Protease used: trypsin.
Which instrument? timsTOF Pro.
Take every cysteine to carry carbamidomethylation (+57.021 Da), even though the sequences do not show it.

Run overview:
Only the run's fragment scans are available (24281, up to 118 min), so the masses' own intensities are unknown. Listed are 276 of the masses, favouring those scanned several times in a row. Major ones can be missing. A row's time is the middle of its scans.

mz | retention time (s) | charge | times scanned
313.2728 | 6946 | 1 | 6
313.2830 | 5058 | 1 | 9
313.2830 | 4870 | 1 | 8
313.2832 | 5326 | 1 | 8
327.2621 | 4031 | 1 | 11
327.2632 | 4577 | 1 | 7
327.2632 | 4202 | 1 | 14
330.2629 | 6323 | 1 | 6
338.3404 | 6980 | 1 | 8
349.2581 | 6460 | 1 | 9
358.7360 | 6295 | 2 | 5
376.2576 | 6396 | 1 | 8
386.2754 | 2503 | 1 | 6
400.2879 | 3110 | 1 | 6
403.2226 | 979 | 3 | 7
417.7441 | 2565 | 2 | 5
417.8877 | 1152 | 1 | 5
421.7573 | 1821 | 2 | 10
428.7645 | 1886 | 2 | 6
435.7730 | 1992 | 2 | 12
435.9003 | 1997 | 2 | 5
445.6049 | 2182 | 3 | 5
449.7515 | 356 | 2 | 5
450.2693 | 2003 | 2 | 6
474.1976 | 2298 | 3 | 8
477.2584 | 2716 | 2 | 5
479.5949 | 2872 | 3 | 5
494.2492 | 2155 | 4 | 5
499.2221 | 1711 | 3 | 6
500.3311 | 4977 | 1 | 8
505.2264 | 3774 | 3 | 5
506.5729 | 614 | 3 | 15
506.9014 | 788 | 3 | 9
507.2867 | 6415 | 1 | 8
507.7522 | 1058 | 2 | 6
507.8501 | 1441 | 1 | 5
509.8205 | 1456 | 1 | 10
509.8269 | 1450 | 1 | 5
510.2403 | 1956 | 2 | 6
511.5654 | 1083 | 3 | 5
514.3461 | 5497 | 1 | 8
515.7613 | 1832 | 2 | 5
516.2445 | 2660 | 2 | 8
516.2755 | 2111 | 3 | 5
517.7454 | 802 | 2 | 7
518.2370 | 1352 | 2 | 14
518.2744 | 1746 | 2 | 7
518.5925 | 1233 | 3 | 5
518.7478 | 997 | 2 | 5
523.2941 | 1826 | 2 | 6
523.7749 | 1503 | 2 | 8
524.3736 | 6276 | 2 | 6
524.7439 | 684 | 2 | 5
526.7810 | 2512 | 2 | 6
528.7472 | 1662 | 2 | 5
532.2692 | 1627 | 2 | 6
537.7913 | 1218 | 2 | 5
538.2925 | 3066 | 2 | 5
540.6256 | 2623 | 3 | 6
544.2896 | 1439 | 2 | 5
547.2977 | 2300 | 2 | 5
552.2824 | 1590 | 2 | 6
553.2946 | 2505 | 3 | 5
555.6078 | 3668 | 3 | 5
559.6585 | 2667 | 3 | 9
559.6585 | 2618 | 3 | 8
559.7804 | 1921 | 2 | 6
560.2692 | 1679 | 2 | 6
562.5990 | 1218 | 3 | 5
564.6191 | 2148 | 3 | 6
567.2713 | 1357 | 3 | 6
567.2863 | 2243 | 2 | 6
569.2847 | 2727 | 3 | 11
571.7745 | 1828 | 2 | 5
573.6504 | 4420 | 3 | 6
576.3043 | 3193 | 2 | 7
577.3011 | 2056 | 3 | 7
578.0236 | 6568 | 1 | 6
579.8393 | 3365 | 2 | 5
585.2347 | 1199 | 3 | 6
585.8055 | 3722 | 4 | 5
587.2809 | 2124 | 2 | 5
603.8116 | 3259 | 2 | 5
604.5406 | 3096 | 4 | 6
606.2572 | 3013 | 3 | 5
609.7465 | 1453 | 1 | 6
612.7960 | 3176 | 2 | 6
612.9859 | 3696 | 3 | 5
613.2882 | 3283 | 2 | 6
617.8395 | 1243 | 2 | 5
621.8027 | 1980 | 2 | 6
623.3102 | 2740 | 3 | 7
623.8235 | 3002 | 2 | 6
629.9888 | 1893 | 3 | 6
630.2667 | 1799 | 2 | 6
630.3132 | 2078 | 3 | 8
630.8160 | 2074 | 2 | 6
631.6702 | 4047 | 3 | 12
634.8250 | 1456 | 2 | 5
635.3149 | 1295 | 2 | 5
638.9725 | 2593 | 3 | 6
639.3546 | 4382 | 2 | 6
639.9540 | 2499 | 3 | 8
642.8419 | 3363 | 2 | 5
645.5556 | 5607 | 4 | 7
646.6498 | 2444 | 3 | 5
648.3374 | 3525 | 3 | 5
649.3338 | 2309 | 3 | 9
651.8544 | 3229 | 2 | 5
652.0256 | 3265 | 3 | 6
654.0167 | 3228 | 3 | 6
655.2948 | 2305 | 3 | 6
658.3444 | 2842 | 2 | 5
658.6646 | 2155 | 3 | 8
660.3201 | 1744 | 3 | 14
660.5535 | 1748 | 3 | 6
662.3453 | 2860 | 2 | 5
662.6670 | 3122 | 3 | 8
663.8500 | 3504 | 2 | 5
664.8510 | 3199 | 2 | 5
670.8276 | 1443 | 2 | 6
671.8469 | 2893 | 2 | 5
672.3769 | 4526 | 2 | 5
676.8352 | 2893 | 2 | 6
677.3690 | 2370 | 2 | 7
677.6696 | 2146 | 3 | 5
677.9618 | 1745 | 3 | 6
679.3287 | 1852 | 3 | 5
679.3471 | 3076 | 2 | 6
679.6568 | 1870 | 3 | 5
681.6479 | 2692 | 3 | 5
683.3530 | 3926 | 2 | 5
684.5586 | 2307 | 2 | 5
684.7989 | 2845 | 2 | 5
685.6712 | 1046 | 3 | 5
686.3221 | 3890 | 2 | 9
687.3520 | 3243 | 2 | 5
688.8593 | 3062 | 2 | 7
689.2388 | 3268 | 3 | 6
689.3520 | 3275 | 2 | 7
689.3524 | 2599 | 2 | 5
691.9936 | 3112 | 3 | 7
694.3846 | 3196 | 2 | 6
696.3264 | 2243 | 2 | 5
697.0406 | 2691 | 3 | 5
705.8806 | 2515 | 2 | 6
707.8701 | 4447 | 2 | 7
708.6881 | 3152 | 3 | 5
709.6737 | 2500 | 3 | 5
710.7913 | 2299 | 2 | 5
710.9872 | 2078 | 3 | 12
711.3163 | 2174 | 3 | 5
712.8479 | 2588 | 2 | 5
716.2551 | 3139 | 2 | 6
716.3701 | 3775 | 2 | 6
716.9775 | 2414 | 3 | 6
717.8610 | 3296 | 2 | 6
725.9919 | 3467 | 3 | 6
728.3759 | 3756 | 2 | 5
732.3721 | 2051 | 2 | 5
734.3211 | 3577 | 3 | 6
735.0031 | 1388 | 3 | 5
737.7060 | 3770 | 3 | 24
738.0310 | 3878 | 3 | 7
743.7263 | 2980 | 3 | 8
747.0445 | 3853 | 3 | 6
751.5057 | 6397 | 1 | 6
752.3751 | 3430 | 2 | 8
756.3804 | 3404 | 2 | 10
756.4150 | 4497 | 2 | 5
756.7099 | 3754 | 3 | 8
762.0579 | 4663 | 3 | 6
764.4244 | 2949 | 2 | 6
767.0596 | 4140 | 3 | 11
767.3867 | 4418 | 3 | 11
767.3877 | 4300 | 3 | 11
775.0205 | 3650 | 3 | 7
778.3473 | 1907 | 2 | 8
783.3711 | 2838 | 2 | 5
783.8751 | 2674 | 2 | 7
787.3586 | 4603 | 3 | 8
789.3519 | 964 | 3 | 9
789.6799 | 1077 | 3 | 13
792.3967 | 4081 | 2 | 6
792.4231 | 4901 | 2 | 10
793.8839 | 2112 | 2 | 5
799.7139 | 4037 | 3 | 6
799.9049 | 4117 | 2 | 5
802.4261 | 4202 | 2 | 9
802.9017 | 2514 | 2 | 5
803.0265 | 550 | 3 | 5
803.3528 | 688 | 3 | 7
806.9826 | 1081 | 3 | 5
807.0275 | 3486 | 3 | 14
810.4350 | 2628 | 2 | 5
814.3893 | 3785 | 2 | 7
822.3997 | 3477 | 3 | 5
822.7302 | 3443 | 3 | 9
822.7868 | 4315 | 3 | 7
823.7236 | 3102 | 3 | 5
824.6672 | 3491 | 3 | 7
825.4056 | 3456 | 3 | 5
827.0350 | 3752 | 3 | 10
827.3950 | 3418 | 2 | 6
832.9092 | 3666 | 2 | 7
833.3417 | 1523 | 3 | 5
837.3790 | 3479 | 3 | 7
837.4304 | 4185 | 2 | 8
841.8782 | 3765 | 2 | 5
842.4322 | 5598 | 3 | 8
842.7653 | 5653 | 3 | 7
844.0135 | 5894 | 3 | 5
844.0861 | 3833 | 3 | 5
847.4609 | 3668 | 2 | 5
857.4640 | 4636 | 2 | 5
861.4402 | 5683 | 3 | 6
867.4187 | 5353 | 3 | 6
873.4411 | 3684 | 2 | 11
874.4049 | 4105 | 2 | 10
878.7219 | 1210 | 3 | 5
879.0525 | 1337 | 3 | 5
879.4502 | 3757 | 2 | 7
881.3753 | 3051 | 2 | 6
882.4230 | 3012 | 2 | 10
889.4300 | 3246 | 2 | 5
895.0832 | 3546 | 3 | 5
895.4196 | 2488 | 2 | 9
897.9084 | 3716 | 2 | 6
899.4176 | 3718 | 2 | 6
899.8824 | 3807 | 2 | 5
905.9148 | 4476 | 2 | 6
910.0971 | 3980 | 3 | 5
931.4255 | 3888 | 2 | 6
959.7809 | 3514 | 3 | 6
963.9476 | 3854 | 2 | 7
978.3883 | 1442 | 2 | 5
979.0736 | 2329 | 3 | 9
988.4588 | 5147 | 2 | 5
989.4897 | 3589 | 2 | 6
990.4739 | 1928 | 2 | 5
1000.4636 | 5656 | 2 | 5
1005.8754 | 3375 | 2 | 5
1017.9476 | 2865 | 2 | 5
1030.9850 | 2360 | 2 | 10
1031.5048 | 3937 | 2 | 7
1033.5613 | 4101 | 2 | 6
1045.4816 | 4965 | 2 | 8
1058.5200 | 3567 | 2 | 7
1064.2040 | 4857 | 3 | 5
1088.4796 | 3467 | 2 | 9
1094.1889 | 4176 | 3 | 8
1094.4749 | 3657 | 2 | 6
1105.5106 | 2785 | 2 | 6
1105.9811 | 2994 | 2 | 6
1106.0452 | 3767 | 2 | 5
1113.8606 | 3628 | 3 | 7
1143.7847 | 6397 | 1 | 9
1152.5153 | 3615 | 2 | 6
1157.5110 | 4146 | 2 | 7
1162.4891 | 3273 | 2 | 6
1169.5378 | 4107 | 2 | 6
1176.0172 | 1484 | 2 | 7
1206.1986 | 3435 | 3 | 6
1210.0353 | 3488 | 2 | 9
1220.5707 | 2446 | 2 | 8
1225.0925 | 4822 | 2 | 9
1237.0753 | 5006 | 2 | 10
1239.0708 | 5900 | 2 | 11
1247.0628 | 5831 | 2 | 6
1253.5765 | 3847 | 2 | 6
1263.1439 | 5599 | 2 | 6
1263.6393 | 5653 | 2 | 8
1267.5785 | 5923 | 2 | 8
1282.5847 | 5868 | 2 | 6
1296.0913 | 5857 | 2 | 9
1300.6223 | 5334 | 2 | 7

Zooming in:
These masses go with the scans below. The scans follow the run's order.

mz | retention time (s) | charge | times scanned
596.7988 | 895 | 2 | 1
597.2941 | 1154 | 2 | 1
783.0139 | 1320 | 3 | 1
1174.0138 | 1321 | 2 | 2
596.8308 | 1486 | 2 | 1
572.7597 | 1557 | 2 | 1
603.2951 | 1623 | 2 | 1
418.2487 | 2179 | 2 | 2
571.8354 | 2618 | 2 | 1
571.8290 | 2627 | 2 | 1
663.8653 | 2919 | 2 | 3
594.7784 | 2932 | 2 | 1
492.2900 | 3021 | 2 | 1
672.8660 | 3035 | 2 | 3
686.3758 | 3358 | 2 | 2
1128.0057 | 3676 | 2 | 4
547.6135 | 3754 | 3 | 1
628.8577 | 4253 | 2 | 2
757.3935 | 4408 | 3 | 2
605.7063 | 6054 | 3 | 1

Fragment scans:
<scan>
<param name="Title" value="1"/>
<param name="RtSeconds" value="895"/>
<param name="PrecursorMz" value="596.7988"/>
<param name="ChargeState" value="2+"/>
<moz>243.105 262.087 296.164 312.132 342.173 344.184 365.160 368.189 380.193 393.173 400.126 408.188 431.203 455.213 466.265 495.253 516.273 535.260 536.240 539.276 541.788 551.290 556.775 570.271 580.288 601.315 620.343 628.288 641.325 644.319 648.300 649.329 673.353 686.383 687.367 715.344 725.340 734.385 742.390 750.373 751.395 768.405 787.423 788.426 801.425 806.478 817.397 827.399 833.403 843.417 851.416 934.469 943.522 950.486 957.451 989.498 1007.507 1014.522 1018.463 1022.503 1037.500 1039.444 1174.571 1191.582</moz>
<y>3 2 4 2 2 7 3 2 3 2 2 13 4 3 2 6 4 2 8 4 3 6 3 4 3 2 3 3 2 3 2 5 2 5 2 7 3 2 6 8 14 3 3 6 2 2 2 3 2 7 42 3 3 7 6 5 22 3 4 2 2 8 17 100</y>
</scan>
Assignment: ANGVTTLQGM[Oxidation]GK
Certainty: confident, 99%
Fragment annotation: b3 = 243.105, b4 = 342.173, y4 = 408.188, y10-H2O 2+ = 495.253, y5 = 536.240, y6 = 649.329, y7 = 750.373, y8-CH4SO = 787.423, y8-H2O = 833.403, y8 = 851.416, y9 = 950.486, y10-H2O = 989.498, y10 = 1007.507

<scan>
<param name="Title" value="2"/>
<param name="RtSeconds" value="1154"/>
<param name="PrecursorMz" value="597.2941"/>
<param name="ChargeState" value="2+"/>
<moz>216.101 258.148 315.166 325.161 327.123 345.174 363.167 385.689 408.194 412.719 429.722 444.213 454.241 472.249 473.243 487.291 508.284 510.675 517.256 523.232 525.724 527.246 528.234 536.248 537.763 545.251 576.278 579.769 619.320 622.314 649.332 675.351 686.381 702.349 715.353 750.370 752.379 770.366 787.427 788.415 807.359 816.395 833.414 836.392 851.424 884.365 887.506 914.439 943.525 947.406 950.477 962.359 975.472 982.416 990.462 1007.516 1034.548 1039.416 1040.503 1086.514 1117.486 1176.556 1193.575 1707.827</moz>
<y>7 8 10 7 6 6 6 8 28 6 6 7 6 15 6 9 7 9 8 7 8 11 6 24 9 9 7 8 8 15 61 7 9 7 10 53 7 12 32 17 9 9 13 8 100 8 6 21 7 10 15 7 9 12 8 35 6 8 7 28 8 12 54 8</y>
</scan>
Compared with scan 1, this peptide measures about 0.99 Da heavier. The peaks in common include that scan's y4, y5, y6, y7, y8 and y10.
Assignment: AN[Deamidated]GVTTLQGM[Oxidation]GK
Certainty: confident, 98%
Fragment annotation: a3 = 216.101, y4 = 408.194, b5 = 444.213, y5-CH4SO = 472.249, b6-H2O = 527.246, b6-NH3 = 528.234, y5 = 536.248, b6 = 545.251, y6 = 649.332, y7-CH4SO = 686.381, y7 = 750.370, y8-CH4SO = 787.427, y8-H2O = 833.414, y8 = 851.424, b10 = 990.462, y10 = 1007.516, prec = 1193.575

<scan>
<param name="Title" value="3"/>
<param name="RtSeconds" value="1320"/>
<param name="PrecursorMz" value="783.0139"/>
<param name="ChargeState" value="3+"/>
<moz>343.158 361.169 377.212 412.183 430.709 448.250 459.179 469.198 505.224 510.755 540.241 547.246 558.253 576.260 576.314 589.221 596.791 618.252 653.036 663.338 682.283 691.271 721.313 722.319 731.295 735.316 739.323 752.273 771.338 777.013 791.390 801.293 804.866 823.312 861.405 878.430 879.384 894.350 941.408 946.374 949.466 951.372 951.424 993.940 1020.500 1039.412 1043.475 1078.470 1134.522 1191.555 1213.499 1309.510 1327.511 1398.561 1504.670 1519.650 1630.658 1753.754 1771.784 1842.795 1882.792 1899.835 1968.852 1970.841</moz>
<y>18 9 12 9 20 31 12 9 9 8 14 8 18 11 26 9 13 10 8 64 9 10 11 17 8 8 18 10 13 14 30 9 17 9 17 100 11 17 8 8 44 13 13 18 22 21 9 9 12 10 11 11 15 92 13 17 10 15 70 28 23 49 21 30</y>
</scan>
Assignment: SSSVSGAYSNSEGNAASQSQATTR
Certainty: confident, 99%
Fragment annotation: b4-H2O = 343.158, b4 = 361.169, y3 = 377.212, y8-H2O 2+ = 430.709, y4 = 448.250, b6 = 505.224, y10 2+ = 510.755, b7-H2O = 558.253, b7 = 576.260, y5 = 576.314, y6 = 663.338, b8-H2O = 721.313, b8 = 739.323, prec-H2O 3+ = 777.013, y7 = 791.390, y16 2+ = 804.866, y8-NH3 = 861.405, y8 = 878.430, y19-H2O 2+ = 941.408, y9 = 949.466, y20 2+ = 993.940, y10 = 1020.500, y21 2+ = 1043.475, y22-NH3 2+ = 1078.470, y12 = 1191.555, b13 = 1213.499, b14-H2O = 1309.510, b15 = 1398.561, y15-NH3 = 1504.670, y17 = 1771.784, y18 = 1842.795, b20-NH3 = 1882.792, y19 = 1899.835, y20-H2O = 1968.852, b21 = 1970.841

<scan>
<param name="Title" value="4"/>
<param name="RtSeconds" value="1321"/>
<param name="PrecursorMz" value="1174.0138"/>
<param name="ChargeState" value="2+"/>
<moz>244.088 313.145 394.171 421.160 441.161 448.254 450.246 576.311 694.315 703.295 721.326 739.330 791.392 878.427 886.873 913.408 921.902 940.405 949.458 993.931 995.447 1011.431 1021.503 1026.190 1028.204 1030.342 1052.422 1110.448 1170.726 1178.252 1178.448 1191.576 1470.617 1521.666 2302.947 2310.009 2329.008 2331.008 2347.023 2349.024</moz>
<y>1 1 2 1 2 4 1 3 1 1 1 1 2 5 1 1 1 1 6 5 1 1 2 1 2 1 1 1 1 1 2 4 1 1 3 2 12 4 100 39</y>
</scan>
Same neutral mass as scan 3, in a different charge state and at about the same time. Shared peaks include scan 3's b8, y4, y5, y7, y8, y9, y12 and y20 2+.
Assignment: SSSVSGAYSNSEGNAASQSQATTR
Certainty: fairly confident, 90%
Fragment annotation: b3-H2O = 244.088, y4 = 448.254, y5 = 576.311, b8-H2O = 721.326, b8 = 739.330, y7 = 791.392, y8 = 878.427, y18-NH3 2+ = 913.408, y18 2+ = 921.902, b10 = 940.405, y9 = 949.458, y20 2+ = 993.931, y12 = 1191.576, y15 = 1521.666, prec = 2347.023

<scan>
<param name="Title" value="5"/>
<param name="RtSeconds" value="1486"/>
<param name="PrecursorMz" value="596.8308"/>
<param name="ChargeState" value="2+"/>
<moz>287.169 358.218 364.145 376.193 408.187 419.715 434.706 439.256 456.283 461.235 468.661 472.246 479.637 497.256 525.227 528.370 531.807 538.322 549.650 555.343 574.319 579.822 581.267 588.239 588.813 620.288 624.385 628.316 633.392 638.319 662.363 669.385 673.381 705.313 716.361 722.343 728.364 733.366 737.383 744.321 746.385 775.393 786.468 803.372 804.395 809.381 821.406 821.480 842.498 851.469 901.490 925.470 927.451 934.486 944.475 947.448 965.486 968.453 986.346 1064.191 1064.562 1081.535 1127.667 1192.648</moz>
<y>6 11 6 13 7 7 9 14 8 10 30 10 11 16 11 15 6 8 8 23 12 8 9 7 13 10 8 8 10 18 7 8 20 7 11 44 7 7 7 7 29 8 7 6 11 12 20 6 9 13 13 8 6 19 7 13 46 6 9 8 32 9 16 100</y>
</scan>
Assignment: KVDLVISSM[Oxidation]GK
Certainty: confident, 99%
Fragment annotation: y3-CH4SO = 287.169, b4-NH3 = 439.256, b4 = 456.283, y5-CH4SO = 461.235, y5 = 525.227, b5-NH3 = 538.322, b5 = 555.343, y6-CH4SO = 574.319, y6 = 638.319, y7-CH4SO = 673.381, y7 = 737.383, y8-CH4SO = 786.468, b8 = 842.498, y9-CH4SO = 901.490, y9 = 965.486, y10 = 1064.562, prec = 1192.648

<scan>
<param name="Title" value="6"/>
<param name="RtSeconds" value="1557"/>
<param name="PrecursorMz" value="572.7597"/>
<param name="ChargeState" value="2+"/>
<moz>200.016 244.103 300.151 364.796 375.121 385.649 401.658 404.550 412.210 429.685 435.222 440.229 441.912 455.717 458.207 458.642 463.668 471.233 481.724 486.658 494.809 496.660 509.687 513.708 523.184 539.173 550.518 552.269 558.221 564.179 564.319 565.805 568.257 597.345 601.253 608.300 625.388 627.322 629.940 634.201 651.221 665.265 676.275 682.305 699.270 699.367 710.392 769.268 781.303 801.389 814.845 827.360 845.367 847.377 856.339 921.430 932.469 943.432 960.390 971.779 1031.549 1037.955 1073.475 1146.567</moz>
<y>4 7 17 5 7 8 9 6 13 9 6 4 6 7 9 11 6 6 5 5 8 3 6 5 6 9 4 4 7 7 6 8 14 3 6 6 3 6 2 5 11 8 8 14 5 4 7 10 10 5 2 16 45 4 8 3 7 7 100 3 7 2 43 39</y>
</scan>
Assignment: ALDYNEEYK
Certainty: confident, 99%
Fragment annotation: b3 = 300.151, y4 = 568.257, y5-NH3 = 665.265, y5 = 682.305, y6-H2O = 827.360, y6 = 845.367, y7 = 960.390, y8 = 1073.475

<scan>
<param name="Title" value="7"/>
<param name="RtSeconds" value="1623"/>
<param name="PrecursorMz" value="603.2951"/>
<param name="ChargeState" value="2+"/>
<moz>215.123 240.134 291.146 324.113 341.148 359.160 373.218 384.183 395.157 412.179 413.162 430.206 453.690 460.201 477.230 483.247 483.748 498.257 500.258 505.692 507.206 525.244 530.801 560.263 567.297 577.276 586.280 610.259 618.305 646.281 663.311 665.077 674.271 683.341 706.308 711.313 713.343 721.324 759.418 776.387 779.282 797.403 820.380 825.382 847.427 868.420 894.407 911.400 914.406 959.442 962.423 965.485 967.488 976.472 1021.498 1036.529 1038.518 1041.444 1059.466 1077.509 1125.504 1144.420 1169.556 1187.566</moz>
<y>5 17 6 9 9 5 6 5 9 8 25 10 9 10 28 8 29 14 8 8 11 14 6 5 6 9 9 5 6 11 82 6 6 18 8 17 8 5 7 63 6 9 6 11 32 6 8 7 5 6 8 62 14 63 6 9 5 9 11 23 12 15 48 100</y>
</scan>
Assignment: QTEAIWNSEK
Certainty: confident, 99%
Fragment annotation: b3-H2O = 341.148, b3 = 359.160, b4-H2O = 412.179, b4-NH3 = 413.162, y4-NH3 = 460.201, y4 = 477.230, y5-NH3 = 646.281, y5 = 663.311, y6 = 776.387, b7-H2O = 825.382, y7 = 847.427, y8-NH3 = 959.442, y8 = 976.472, b9-H2O = 1041.444, b9 = 1059.466, y9 = 1077.509

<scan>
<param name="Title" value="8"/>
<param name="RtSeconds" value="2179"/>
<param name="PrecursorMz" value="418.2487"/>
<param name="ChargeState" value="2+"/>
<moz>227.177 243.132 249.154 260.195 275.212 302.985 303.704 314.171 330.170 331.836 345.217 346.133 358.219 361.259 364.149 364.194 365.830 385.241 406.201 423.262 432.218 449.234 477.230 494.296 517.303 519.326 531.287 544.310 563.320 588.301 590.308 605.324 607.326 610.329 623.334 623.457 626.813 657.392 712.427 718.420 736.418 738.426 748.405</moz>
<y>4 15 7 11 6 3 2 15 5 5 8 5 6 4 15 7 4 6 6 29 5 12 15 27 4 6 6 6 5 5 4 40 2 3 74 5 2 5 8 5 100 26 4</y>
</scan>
Assignment: VLEAYLK
Certainty: confident, 99%
Fragment annotation: internal LE = 243.132, y2 = 260.195, internal LEA = 314.171, internal EAY = 364.149, y3 = 423.262, internal LEAY = 477.230, y4 = 494.296, y5-H2O = 605.324, y5 = 623.334, y6 = 736.418

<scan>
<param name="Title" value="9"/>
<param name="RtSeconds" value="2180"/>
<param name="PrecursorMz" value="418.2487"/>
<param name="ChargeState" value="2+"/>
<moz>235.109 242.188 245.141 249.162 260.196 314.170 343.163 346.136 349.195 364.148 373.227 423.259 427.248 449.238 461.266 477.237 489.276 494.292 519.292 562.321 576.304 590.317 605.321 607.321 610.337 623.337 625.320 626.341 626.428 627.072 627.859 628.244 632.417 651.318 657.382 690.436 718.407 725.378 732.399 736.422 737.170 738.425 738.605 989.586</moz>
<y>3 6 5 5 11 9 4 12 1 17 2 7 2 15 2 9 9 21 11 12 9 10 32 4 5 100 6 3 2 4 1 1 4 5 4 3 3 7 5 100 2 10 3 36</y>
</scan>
The same precursor as scan 8 and at about the same time. The peaks in common include that scan's y2, y3, y4, y5 and y6.
Assignment: VLEAYLK
Certainty: confident, 99%
Fragment annotation: internal AY = 235.109, y2-H2O = 242.188, y2 = 260.196, internal LEA = 314.170, internal EAY-H2O = 346.136, internal EAY = 364.148, y3 = 423.259, y4 = 494.292, b5 = 576.304, y5 = 623.337, y6-H2O = 718.407, y6 = 736.422

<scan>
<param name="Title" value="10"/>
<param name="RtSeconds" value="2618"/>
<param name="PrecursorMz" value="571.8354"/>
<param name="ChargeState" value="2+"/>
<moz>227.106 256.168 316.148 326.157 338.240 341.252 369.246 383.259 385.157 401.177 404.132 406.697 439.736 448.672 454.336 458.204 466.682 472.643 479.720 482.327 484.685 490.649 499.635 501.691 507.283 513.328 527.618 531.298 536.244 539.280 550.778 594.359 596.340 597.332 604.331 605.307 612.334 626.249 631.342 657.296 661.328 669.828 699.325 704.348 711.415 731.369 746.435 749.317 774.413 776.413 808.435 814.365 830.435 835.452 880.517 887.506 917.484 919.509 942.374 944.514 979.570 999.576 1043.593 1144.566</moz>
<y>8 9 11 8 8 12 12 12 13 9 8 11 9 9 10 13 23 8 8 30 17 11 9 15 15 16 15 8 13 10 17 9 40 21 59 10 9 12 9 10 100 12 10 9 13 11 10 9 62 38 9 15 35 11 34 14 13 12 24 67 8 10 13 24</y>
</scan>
Assignment: VVGLLGPGVM[Oxidation]GK
Certainty: fairly confident, 90%
Fragment annotation: b3 = 256.168, a4 = 341.252, b4 = 369.246, a5 = 454.336, internal PGVM[Oxidation]G = 458.204, b5 = 482.327, y7-CH4SO = 597.332, y7 = 661.328, y8 = 774.413, y10-CH4SO = 880.517, y9 = 887.506, y10 = 944.514, y11 = 1043.593

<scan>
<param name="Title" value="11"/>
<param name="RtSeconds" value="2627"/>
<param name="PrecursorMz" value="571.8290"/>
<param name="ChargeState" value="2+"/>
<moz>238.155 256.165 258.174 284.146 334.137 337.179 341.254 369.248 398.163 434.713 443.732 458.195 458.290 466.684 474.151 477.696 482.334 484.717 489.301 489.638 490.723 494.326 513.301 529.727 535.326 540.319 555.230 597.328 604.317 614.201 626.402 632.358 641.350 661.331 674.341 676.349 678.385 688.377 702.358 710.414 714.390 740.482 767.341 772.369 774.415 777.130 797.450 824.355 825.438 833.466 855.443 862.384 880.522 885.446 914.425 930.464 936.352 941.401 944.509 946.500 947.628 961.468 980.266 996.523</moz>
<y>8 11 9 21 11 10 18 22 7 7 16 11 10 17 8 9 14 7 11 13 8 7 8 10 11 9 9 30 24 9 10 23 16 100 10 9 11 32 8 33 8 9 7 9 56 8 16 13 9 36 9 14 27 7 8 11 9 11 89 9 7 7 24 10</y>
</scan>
Same precursor as scan 10 and at about the same time. Shared peaks include scan 10's b3, b4, b5, y7 and y8.
Assignment: VVGLLGPGVM[Oxidation]GK
Certainty: fairly confident, 90%
Fragment annotation: b3-H2O = 238.155, b3 = 256.165, a4 = 341.254, b4 = 369.248, b5 = 482.334, y6 = 604.317, y7 = 661.331, y8-CH4SO = 710.414, y8 = 774.415, y10-CH4SO = 880.522

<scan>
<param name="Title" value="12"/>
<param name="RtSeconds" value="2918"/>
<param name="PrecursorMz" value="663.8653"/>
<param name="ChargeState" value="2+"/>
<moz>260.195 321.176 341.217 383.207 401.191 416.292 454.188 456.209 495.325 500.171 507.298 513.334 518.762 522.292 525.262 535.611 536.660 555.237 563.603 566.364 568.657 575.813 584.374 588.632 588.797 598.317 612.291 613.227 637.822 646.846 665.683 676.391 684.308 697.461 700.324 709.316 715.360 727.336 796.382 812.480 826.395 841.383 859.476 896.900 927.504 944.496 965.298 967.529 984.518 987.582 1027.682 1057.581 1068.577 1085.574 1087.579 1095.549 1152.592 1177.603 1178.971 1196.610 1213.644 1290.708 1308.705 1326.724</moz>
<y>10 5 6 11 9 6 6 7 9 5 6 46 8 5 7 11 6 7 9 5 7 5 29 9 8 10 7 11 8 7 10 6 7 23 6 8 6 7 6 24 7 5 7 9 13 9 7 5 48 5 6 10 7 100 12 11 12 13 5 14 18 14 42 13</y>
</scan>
Assignment: LQTGDDLAPGVLK
Certainty: confident, 98%
Fragment annotation: y2 = 260.195, y4 = 416.292, y5 = 513.334, y6 = 584.374, y12-H2O 2+ = 598.317, y7 = 697.461, b8-H2O = 796.382, y8 = 812.480, y9 = 927.504, y10 = 984.518, y11 = 1085.574, y12-NH3 = 1196.610, y12 = 1213.644, prec = 1326.724

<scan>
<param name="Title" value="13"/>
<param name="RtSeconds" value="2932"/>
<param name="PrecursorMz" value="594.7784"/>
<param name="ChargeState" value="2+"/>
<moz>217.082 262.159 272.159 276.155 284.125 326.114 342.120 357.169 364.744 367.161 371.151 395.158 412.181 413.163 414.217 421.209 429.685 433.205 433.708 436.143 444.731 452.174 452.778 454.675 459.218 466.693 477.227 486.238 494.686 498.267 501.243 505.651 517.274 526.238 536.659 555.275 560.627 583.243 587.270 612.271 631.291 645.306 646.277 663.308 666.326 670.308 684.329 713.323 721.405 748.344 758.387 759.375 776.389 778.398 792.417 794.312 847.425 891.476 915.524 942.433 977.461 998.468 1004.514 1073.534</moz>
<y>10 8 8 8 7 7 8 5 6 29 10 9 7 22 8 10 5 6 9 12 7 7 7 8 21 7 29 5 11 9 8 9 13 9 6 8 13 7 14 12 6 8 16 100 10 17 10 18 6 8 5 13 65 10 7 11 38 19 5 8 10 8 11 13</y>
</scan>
Against scan 7, this peptide measures about 17.03 Da lighter. The peaks in common include that scan's y4, y5, y6 and y7.
Assignment: [Gln->pyro-Glu]-QTEAIWNSEK
Certainty: confident, 99%
Fragment annotation: internal SE = 217.082, y2 = 276.155, b4-H2O = 395.158, b4 = 413.163, y4-H2O = 459.218, y4 = 477.227, internal IWNS = 501.243, y5-NH3 = 646.277, y5 = 663.308, y6 = 776.389, y7 = 847.425

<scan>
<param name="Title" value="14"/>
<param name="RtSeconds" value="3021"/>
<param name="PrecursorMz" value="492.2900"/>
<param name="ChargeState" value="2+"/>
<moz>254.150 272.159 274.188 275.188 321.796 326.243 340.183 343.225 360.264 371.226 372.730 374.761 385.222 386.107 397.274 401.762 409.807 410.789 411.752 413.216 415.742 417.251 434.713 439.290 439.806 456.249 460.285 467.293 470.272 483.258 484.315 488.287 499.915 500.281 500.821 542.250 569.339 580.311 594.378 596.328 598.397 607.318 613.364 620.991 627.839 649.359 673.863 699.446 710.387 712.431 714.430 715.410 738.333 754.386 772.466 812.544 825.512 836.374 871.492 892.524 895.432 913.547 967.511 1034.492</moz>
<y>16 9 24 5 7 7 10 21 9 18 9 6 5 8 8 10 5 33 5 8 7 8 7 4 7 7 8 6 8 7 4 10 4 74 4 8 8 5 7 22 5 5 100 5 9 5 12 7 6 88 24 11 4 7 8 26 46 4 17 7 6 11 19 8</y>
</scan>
Assignment: ASLVLPEVR
Certainty: confident, 99%
Fragment annotation: b3-H2O = 254.150, b3 = 272.159, y2 = 274.188, internal LVL = 326.243, internal LPE = 340.183, b4 = 371.226, y3-H2O = 385.222, y4-NH3 = 483.258, b5 = 484.315, y4 = 500.281, y5 = 613.364, y6 = 712.431, y7 = 825.512

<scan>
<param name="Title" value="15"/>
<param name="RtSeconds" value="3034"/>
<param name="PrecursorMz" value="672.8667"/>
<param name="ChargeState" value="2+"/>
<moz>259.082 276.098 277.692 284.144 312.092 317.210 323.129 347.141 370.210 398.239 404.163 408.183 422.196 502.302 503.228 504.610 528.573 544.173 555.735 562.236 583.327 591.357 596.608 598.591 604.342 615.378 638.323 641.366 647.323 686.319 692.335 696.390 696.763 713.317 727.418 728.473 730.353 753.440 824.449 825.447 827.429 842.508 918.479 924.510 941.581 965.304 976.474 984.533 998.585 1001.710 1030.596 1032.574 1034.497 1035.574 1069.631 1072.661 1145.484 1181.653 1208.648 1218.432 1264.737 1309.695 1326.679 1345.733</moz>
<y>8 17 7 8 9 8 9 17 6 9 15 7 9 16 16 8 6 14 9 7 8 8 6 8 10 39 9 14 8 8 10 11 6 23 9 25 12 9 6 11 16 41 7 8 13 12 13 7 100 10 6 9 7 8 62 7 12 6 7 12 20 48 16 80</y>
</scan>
Assignment: M[Oxidation]QAGVNILANAVK
Certainty: confident, 99%
Fragment annotation: b2 = 276.098, b3 = 347.141, internal LANA = 370.210, b4 = 404.163, y5 = 502.302, b5 = 503.228, y6 = 615.378, b7-NH3 = 713.317, y7 = 728.473, b7 = 730.353, y8 = 842.508, y9 = 941.581, y10 = 998.585, y11 = 1069.631

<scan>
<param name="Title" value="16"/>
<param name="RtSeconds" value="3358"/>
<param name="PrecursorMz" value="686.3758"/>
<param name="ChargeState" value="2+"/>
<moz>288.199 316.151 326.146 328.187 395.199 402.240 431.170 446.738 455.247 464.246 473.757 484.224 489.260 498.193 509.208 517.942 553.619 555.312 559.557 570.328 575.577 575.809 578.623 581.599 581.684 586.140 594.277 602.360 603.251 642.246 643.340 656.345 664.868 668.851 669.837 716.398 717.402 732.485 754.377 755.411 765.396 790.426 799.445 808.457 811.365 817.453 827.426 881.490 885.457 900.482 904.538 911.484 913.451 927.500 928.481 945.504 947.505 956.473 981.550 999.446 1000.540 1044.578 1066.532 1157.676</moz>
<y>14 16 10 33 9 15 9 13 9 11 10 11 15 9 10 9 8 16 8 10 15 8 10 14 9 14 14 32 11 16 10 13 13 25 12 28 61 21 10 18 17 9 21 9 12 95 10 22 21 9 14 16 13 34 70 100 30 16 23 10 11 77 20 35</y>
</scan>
Assignment: DVLVQTNISNLR
Certainty: confident, 99%
Fragment annotation: y2 = 288.199, b3 = 328.187, y3 = 402.240, y8-H2O 2+ = 464.246, b5 = 555.312, y10-H2O 2+ = 570.328, y5 = 602.360, y6 = 716.398, y7-H2O = 799.445, y7 = 817.453, y8-H2O = 927.500, y8-NH3 = 928.481, y8 = 945.504, y9 = 1044.578, b10-H2O = 1066.532, y10 = 1157.676

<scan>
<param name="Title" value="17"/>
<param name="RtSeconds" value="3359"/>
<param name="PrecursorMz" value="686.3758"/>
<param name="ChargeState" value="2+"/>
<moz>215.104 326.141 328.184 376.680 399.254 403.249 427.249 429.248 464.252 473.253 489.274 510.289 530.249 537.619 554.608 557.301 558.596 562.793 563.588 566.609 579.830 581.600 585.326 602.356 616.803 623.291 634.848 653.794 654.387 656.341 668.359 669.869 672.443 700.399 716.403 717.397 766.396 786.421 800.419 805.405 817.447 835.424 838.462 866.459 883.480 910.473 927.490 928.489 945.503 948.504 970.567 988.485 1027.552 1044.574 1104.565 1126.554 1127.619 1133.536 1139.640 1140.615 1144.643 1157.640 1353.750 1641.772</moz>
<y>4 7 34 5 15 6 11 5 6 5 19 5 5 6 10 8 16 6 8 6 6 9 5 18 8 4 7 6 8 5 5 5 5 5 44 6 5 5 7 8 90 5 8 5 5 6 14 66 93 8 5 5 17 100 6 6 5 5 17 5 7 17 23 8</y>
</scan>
The same precursor as scan 16 and at about the same time. Recurring here: that scan's b3, y5, y6, y7, y8 and y9.
Assignment: DVLVQTNISNLR
Certainty: confident, 99%
Fragment annotation: b2 = 215.104, b3 = 328.184, a4 = 399.254, b4 = 427.249, y8-H2O 2+ = 464.252, y8 2+ = 473.253, y4 = 489.274, y5-NH3 = 585.326, y5 = 602.356, y6 = 716.403, y7-NH3 = 800.419, y7 = 817.447, b8-NH3 = 866.459, b8 = 883.480, y8-H2O = 927.490, y8 = 945.503, y9-NH3 = 1027.552, y9 = 1044.574, y10-H2O = 1139.640, y10-NH3 = 1140.615

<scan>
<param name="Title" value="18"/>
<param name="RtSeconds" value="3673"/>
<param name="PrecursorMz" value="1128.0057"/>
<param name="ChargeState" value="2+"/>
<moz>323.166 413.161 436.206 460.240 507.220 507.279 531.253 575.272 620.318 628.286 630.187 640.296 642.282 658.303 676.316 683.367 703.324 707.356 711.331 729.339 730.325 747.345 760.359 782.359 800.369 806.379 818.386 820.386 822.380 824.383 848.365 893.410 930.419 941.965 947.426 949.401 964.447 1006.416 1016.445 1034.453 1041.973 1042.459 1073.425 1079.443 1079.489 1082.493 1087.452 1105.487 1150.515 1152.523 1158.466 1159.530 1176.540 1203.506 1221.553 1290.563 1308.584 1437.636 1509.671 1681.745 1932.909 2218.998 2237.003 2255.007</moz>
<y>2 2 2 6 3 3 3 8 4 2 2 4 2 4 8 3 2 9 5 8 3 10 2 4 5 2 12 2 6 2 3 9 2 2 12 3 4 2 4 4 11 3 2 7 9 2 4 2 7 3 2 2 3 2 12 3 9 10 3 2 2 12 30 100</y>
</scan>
Assignment: TASVTDTAAESAADAADSLSDSAK
Certainty: confident, 99%
Fragment annotation: b5 = 460.240, b6 = 575.272, y6 = 620.318, b7-H2O = 658.303, b7 = 676.316, y7 = 707.356, b8-H2O = 729.339, b8 = 747.345, b9-H2O = 800.369, b9 = 818.386, y8 = 822.380, y9 = 893.410, b10 = 947.426, y10 = 964.447, b11-H2O = 1016.445, b11 = 1034.453, y22 2+ = 1041.973, y11 = 1079.489, b12 = 1105.487, y12 = 1150.515, b13 = 1176.540, y13 = 1221.553, y14-H2O = 1290.563, y14 = 1308.584, y15 = 1437.636, prec = 2255.007

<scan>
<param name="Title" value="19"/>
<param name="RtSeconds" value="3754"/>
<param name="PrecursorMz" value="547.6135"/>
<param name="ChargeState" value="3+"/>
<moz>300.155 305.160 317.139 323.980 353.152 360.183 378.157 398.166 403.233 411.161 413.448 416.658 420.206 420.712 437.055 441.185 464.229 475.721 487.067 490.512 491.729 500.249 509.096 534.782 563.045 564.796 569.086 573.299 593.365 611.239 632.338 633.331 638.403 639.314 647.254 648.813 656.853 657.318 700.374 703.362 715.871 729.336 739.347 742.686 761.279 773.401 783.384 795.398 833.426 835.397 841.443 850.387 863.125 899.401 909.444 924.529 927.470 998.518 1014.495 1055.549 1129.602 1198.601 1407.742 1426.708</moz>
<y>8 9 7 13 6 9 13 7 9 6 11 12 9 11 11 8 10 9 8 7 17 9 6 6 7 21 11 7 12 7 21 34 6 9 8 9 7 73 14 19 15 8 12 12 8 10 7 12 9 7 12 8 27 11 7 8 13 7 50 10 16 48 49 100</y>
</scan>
Assignment: DVLDALSSHAGATLRD
Certainty: confident, 99%
Fragment annotation: internal SHAG = 353.152, y3 = 403.233, y8 2+ = 420.712, y9 2+ = 464.229, y6 = 632.338, y13-NH3 2+ = 648.813, y13 2+ = 657.318, y7 = 703.362, b8-H2O = 783.384, y9-H2O = 909.444, y9 = 927.470, y10 = 1014.495, y12 = 1198.601, y14 = 1426.708

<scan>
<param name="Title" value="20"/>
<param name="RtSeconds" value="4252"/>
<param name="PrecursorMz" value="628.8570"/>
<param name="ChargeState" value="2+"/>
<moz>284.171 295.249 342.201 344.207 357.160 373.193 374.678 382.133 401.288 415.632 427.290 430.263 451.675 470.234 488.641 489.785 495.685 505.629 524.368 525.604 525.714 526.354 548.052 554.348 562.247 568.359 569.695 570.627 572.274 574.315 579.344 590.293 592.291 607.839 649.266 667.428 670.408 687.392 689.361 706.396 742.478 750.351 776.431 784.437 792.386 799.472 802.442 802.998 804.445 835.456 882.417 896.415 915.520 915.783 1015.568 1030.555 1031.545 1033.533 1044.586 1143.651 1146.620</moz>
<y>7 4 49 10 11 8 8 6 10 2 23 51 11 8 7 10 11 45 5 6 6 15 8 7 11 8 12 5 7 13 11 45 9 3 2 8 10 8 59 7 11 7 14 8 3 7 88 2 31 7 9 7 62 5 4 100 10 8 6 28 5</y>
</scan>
Assignment: LLDILVCPVSK
Certainty: fairly confident, 90%
Fragment annotation: b3 = 342.201, internal VCP = 357.160, y4 = 430.263, b5 = 568.359, y5-H2O = 572.274, y5 = 590.293, b6 = 667.428, y6 = 689.361, y7-H2O = 784.437, y7 = 802.442, y8 = 915.520, y9 = 1030.555, y10 = 1143.651

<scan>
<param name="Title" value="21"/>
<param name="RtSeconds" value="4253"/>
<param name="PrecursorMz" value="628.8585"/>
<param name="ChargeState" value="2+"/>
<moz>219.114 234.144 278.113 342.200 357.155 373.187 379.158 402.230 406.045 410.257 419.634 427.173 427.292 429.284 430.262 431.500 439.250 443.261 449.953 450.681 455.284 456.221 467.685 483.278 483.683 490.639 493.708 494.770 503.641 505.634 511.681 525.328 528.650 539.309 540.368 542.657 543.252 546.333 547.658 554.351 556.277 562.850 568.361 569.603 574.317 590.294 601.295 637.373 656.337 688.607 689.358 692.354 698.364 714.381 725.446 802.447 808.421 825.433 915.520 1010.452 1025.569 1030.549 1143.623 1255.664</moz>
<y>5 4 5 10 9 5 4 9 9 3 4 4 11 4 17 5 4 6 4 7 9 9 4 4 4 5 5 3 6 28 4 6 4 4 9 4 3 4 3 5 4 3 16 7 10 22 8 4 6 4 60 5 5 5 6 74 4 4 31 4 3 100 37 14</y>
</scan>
Same precursor as scan 20 and at about the same time. Recurring here: scan 20's b3, b5, y4, y5, y6, y7, y8 and y9.
Assignment: LLDILVCPVSK
Certainty: confident, 99%
Fragment annotation: y2 = 234.144, b3 = 342.200, internal VCP = 357.155, internal LVC = 373.187, y4 = 430.262, b4 = 455.284, internal VCPV = 456.221, a5 = 540.368, b5 = 568.361, y5 = 590.294, y6 = 689.358, y7 = 802.447, y8 = 915.520, y9 = 1030.549, y10 = 1143.623

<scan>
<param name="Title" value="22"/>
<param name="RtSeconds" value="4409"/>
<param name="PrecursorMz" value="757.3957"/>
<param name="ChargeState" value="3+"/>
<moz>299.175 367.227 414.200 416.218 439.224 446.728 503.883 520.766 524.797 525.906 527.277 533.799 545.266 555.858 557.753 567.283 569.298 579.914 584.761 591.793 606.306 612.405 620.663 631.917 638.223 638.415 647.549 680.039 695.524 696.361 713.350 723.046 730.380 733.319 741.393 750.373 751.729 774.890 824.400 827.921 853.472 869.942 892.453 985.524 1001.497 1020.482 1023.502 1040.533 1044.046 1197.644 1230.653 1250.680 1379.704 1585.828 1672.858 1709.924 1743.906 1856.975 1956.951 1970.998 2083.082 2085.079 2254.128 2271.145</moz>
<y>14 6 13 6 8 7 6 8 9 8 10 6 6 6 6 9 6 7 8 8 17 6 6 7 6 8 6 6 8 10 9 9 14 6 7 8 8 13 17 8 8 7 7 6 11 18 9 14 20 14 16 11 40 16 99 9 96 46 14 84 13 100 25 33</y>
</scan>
Assignment: NALDLASQRAPIEWVAVDSSK
Certainty: confident, 99%
Fragment annotation: b3 = 299.175, b4 = 414.200, b10 2+ = 520.766, b5 = 527.277, y10 2+ = 567.283, b11 2+ = 569.298, y6 = 606.306, prec-NH3 3+ = 751.729, b14-NH3 2+ = 774.890, y15-H2O 2+ = 827.921, y9 = 1020.482, b10-NH3 = 1023.502, b10 = 1040.533, y11 = 1230.653, b12 = 1250.680, b13 = 1379.704, y14 = 1585.828, y15 = 1672.858, y16 = 1743.906, y17 = 1856.975, y19 = 2085.079

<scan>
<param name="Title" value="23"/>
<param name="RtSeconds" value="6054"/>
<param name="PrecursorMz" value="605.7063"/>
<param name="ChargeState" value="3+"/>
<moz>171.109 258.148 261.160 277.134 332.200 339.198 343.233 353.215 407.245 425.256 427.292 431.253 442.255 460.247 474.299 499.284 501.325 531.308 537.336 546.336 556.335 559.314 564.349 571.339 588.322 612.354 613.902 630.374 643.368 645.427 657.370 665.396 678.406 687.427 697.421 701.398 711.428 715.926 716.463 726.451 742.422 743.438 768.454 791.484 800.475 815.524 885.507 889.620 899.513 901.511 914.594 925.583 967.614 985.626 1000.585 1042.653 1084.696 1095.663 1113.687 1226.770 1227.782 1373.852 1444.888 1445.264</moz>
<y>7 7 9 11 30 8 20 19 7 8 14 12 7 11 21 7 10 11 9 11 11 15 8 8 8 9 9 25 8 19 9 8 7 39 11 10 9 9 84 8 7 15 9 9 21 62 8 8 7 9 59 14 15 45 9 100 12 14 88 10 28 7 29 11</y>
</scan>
Assignment: TVGIAFLAGAVVASLLGKK
Certainty: confident, 99%
Fragment annotation: b3 = 258.148, internal FL = 261.160, b4-H2O = 353.215, y13 2+ = 613.902, y6 = 645.427, y14 2+ = 687.427, y7 = 716.463, y8 = 815.524, b10 = 901.511, y9 = 914.594, y10-H2O = 967.614, y10 = 985.626, b11 = 1000.585, y11 = 1042.653, y12 = 1113.687, y13 = 1226.770, y14 = 1373.852, y15 = 1444.888

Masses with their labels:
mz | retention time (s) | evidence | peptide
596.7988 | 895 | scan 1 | ANGVTTLQGM[Oxidation]GK
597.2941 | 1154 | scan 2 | AN[Deamidated]GVTTLQGM[Oxidation]GK
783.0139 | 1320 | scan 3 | SSSVSGAYSNSEGNAASQSQATTR
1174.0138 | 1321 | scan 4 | SSSVSGAYSNSEGNAASQSQATTR
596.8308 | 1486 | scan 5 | KVDLVISSM[Oxidation]GK
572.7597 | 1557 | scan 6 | ALDYNEEYK
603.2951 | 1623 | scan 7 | QTEAIWNSEK
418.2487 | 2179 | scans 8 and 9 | VLEAYLK
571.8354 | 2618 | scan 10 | VVGLLGPGVM[Oxidation]GK
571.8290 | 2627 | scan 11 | VVGLLGPGVM[Oxidation]GK
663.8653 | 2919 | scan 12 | LQTGDDLAPGVLK
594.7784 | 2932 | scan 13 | [Gln->pyro-Glu]-QTEAIWNSEK
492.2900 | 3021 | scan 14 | ASLVLPEVR
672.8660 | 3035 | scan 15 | M[Oxidation]QAGVNILANAVK
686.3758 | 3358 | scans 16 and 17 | DVLVQTNISNLR
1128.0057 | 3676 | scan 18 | TASVTDTAAESAADAADSLSDSAK
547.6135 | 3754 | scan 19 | DVLDALSSHAGATLRD
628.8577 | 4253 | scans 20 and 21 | LLDILVCPVSK
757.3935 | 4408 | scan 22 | NALDLASQRAPIEWVAVDSSK
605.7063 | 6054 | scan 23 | TVGIAFLAGAVVASLLGKK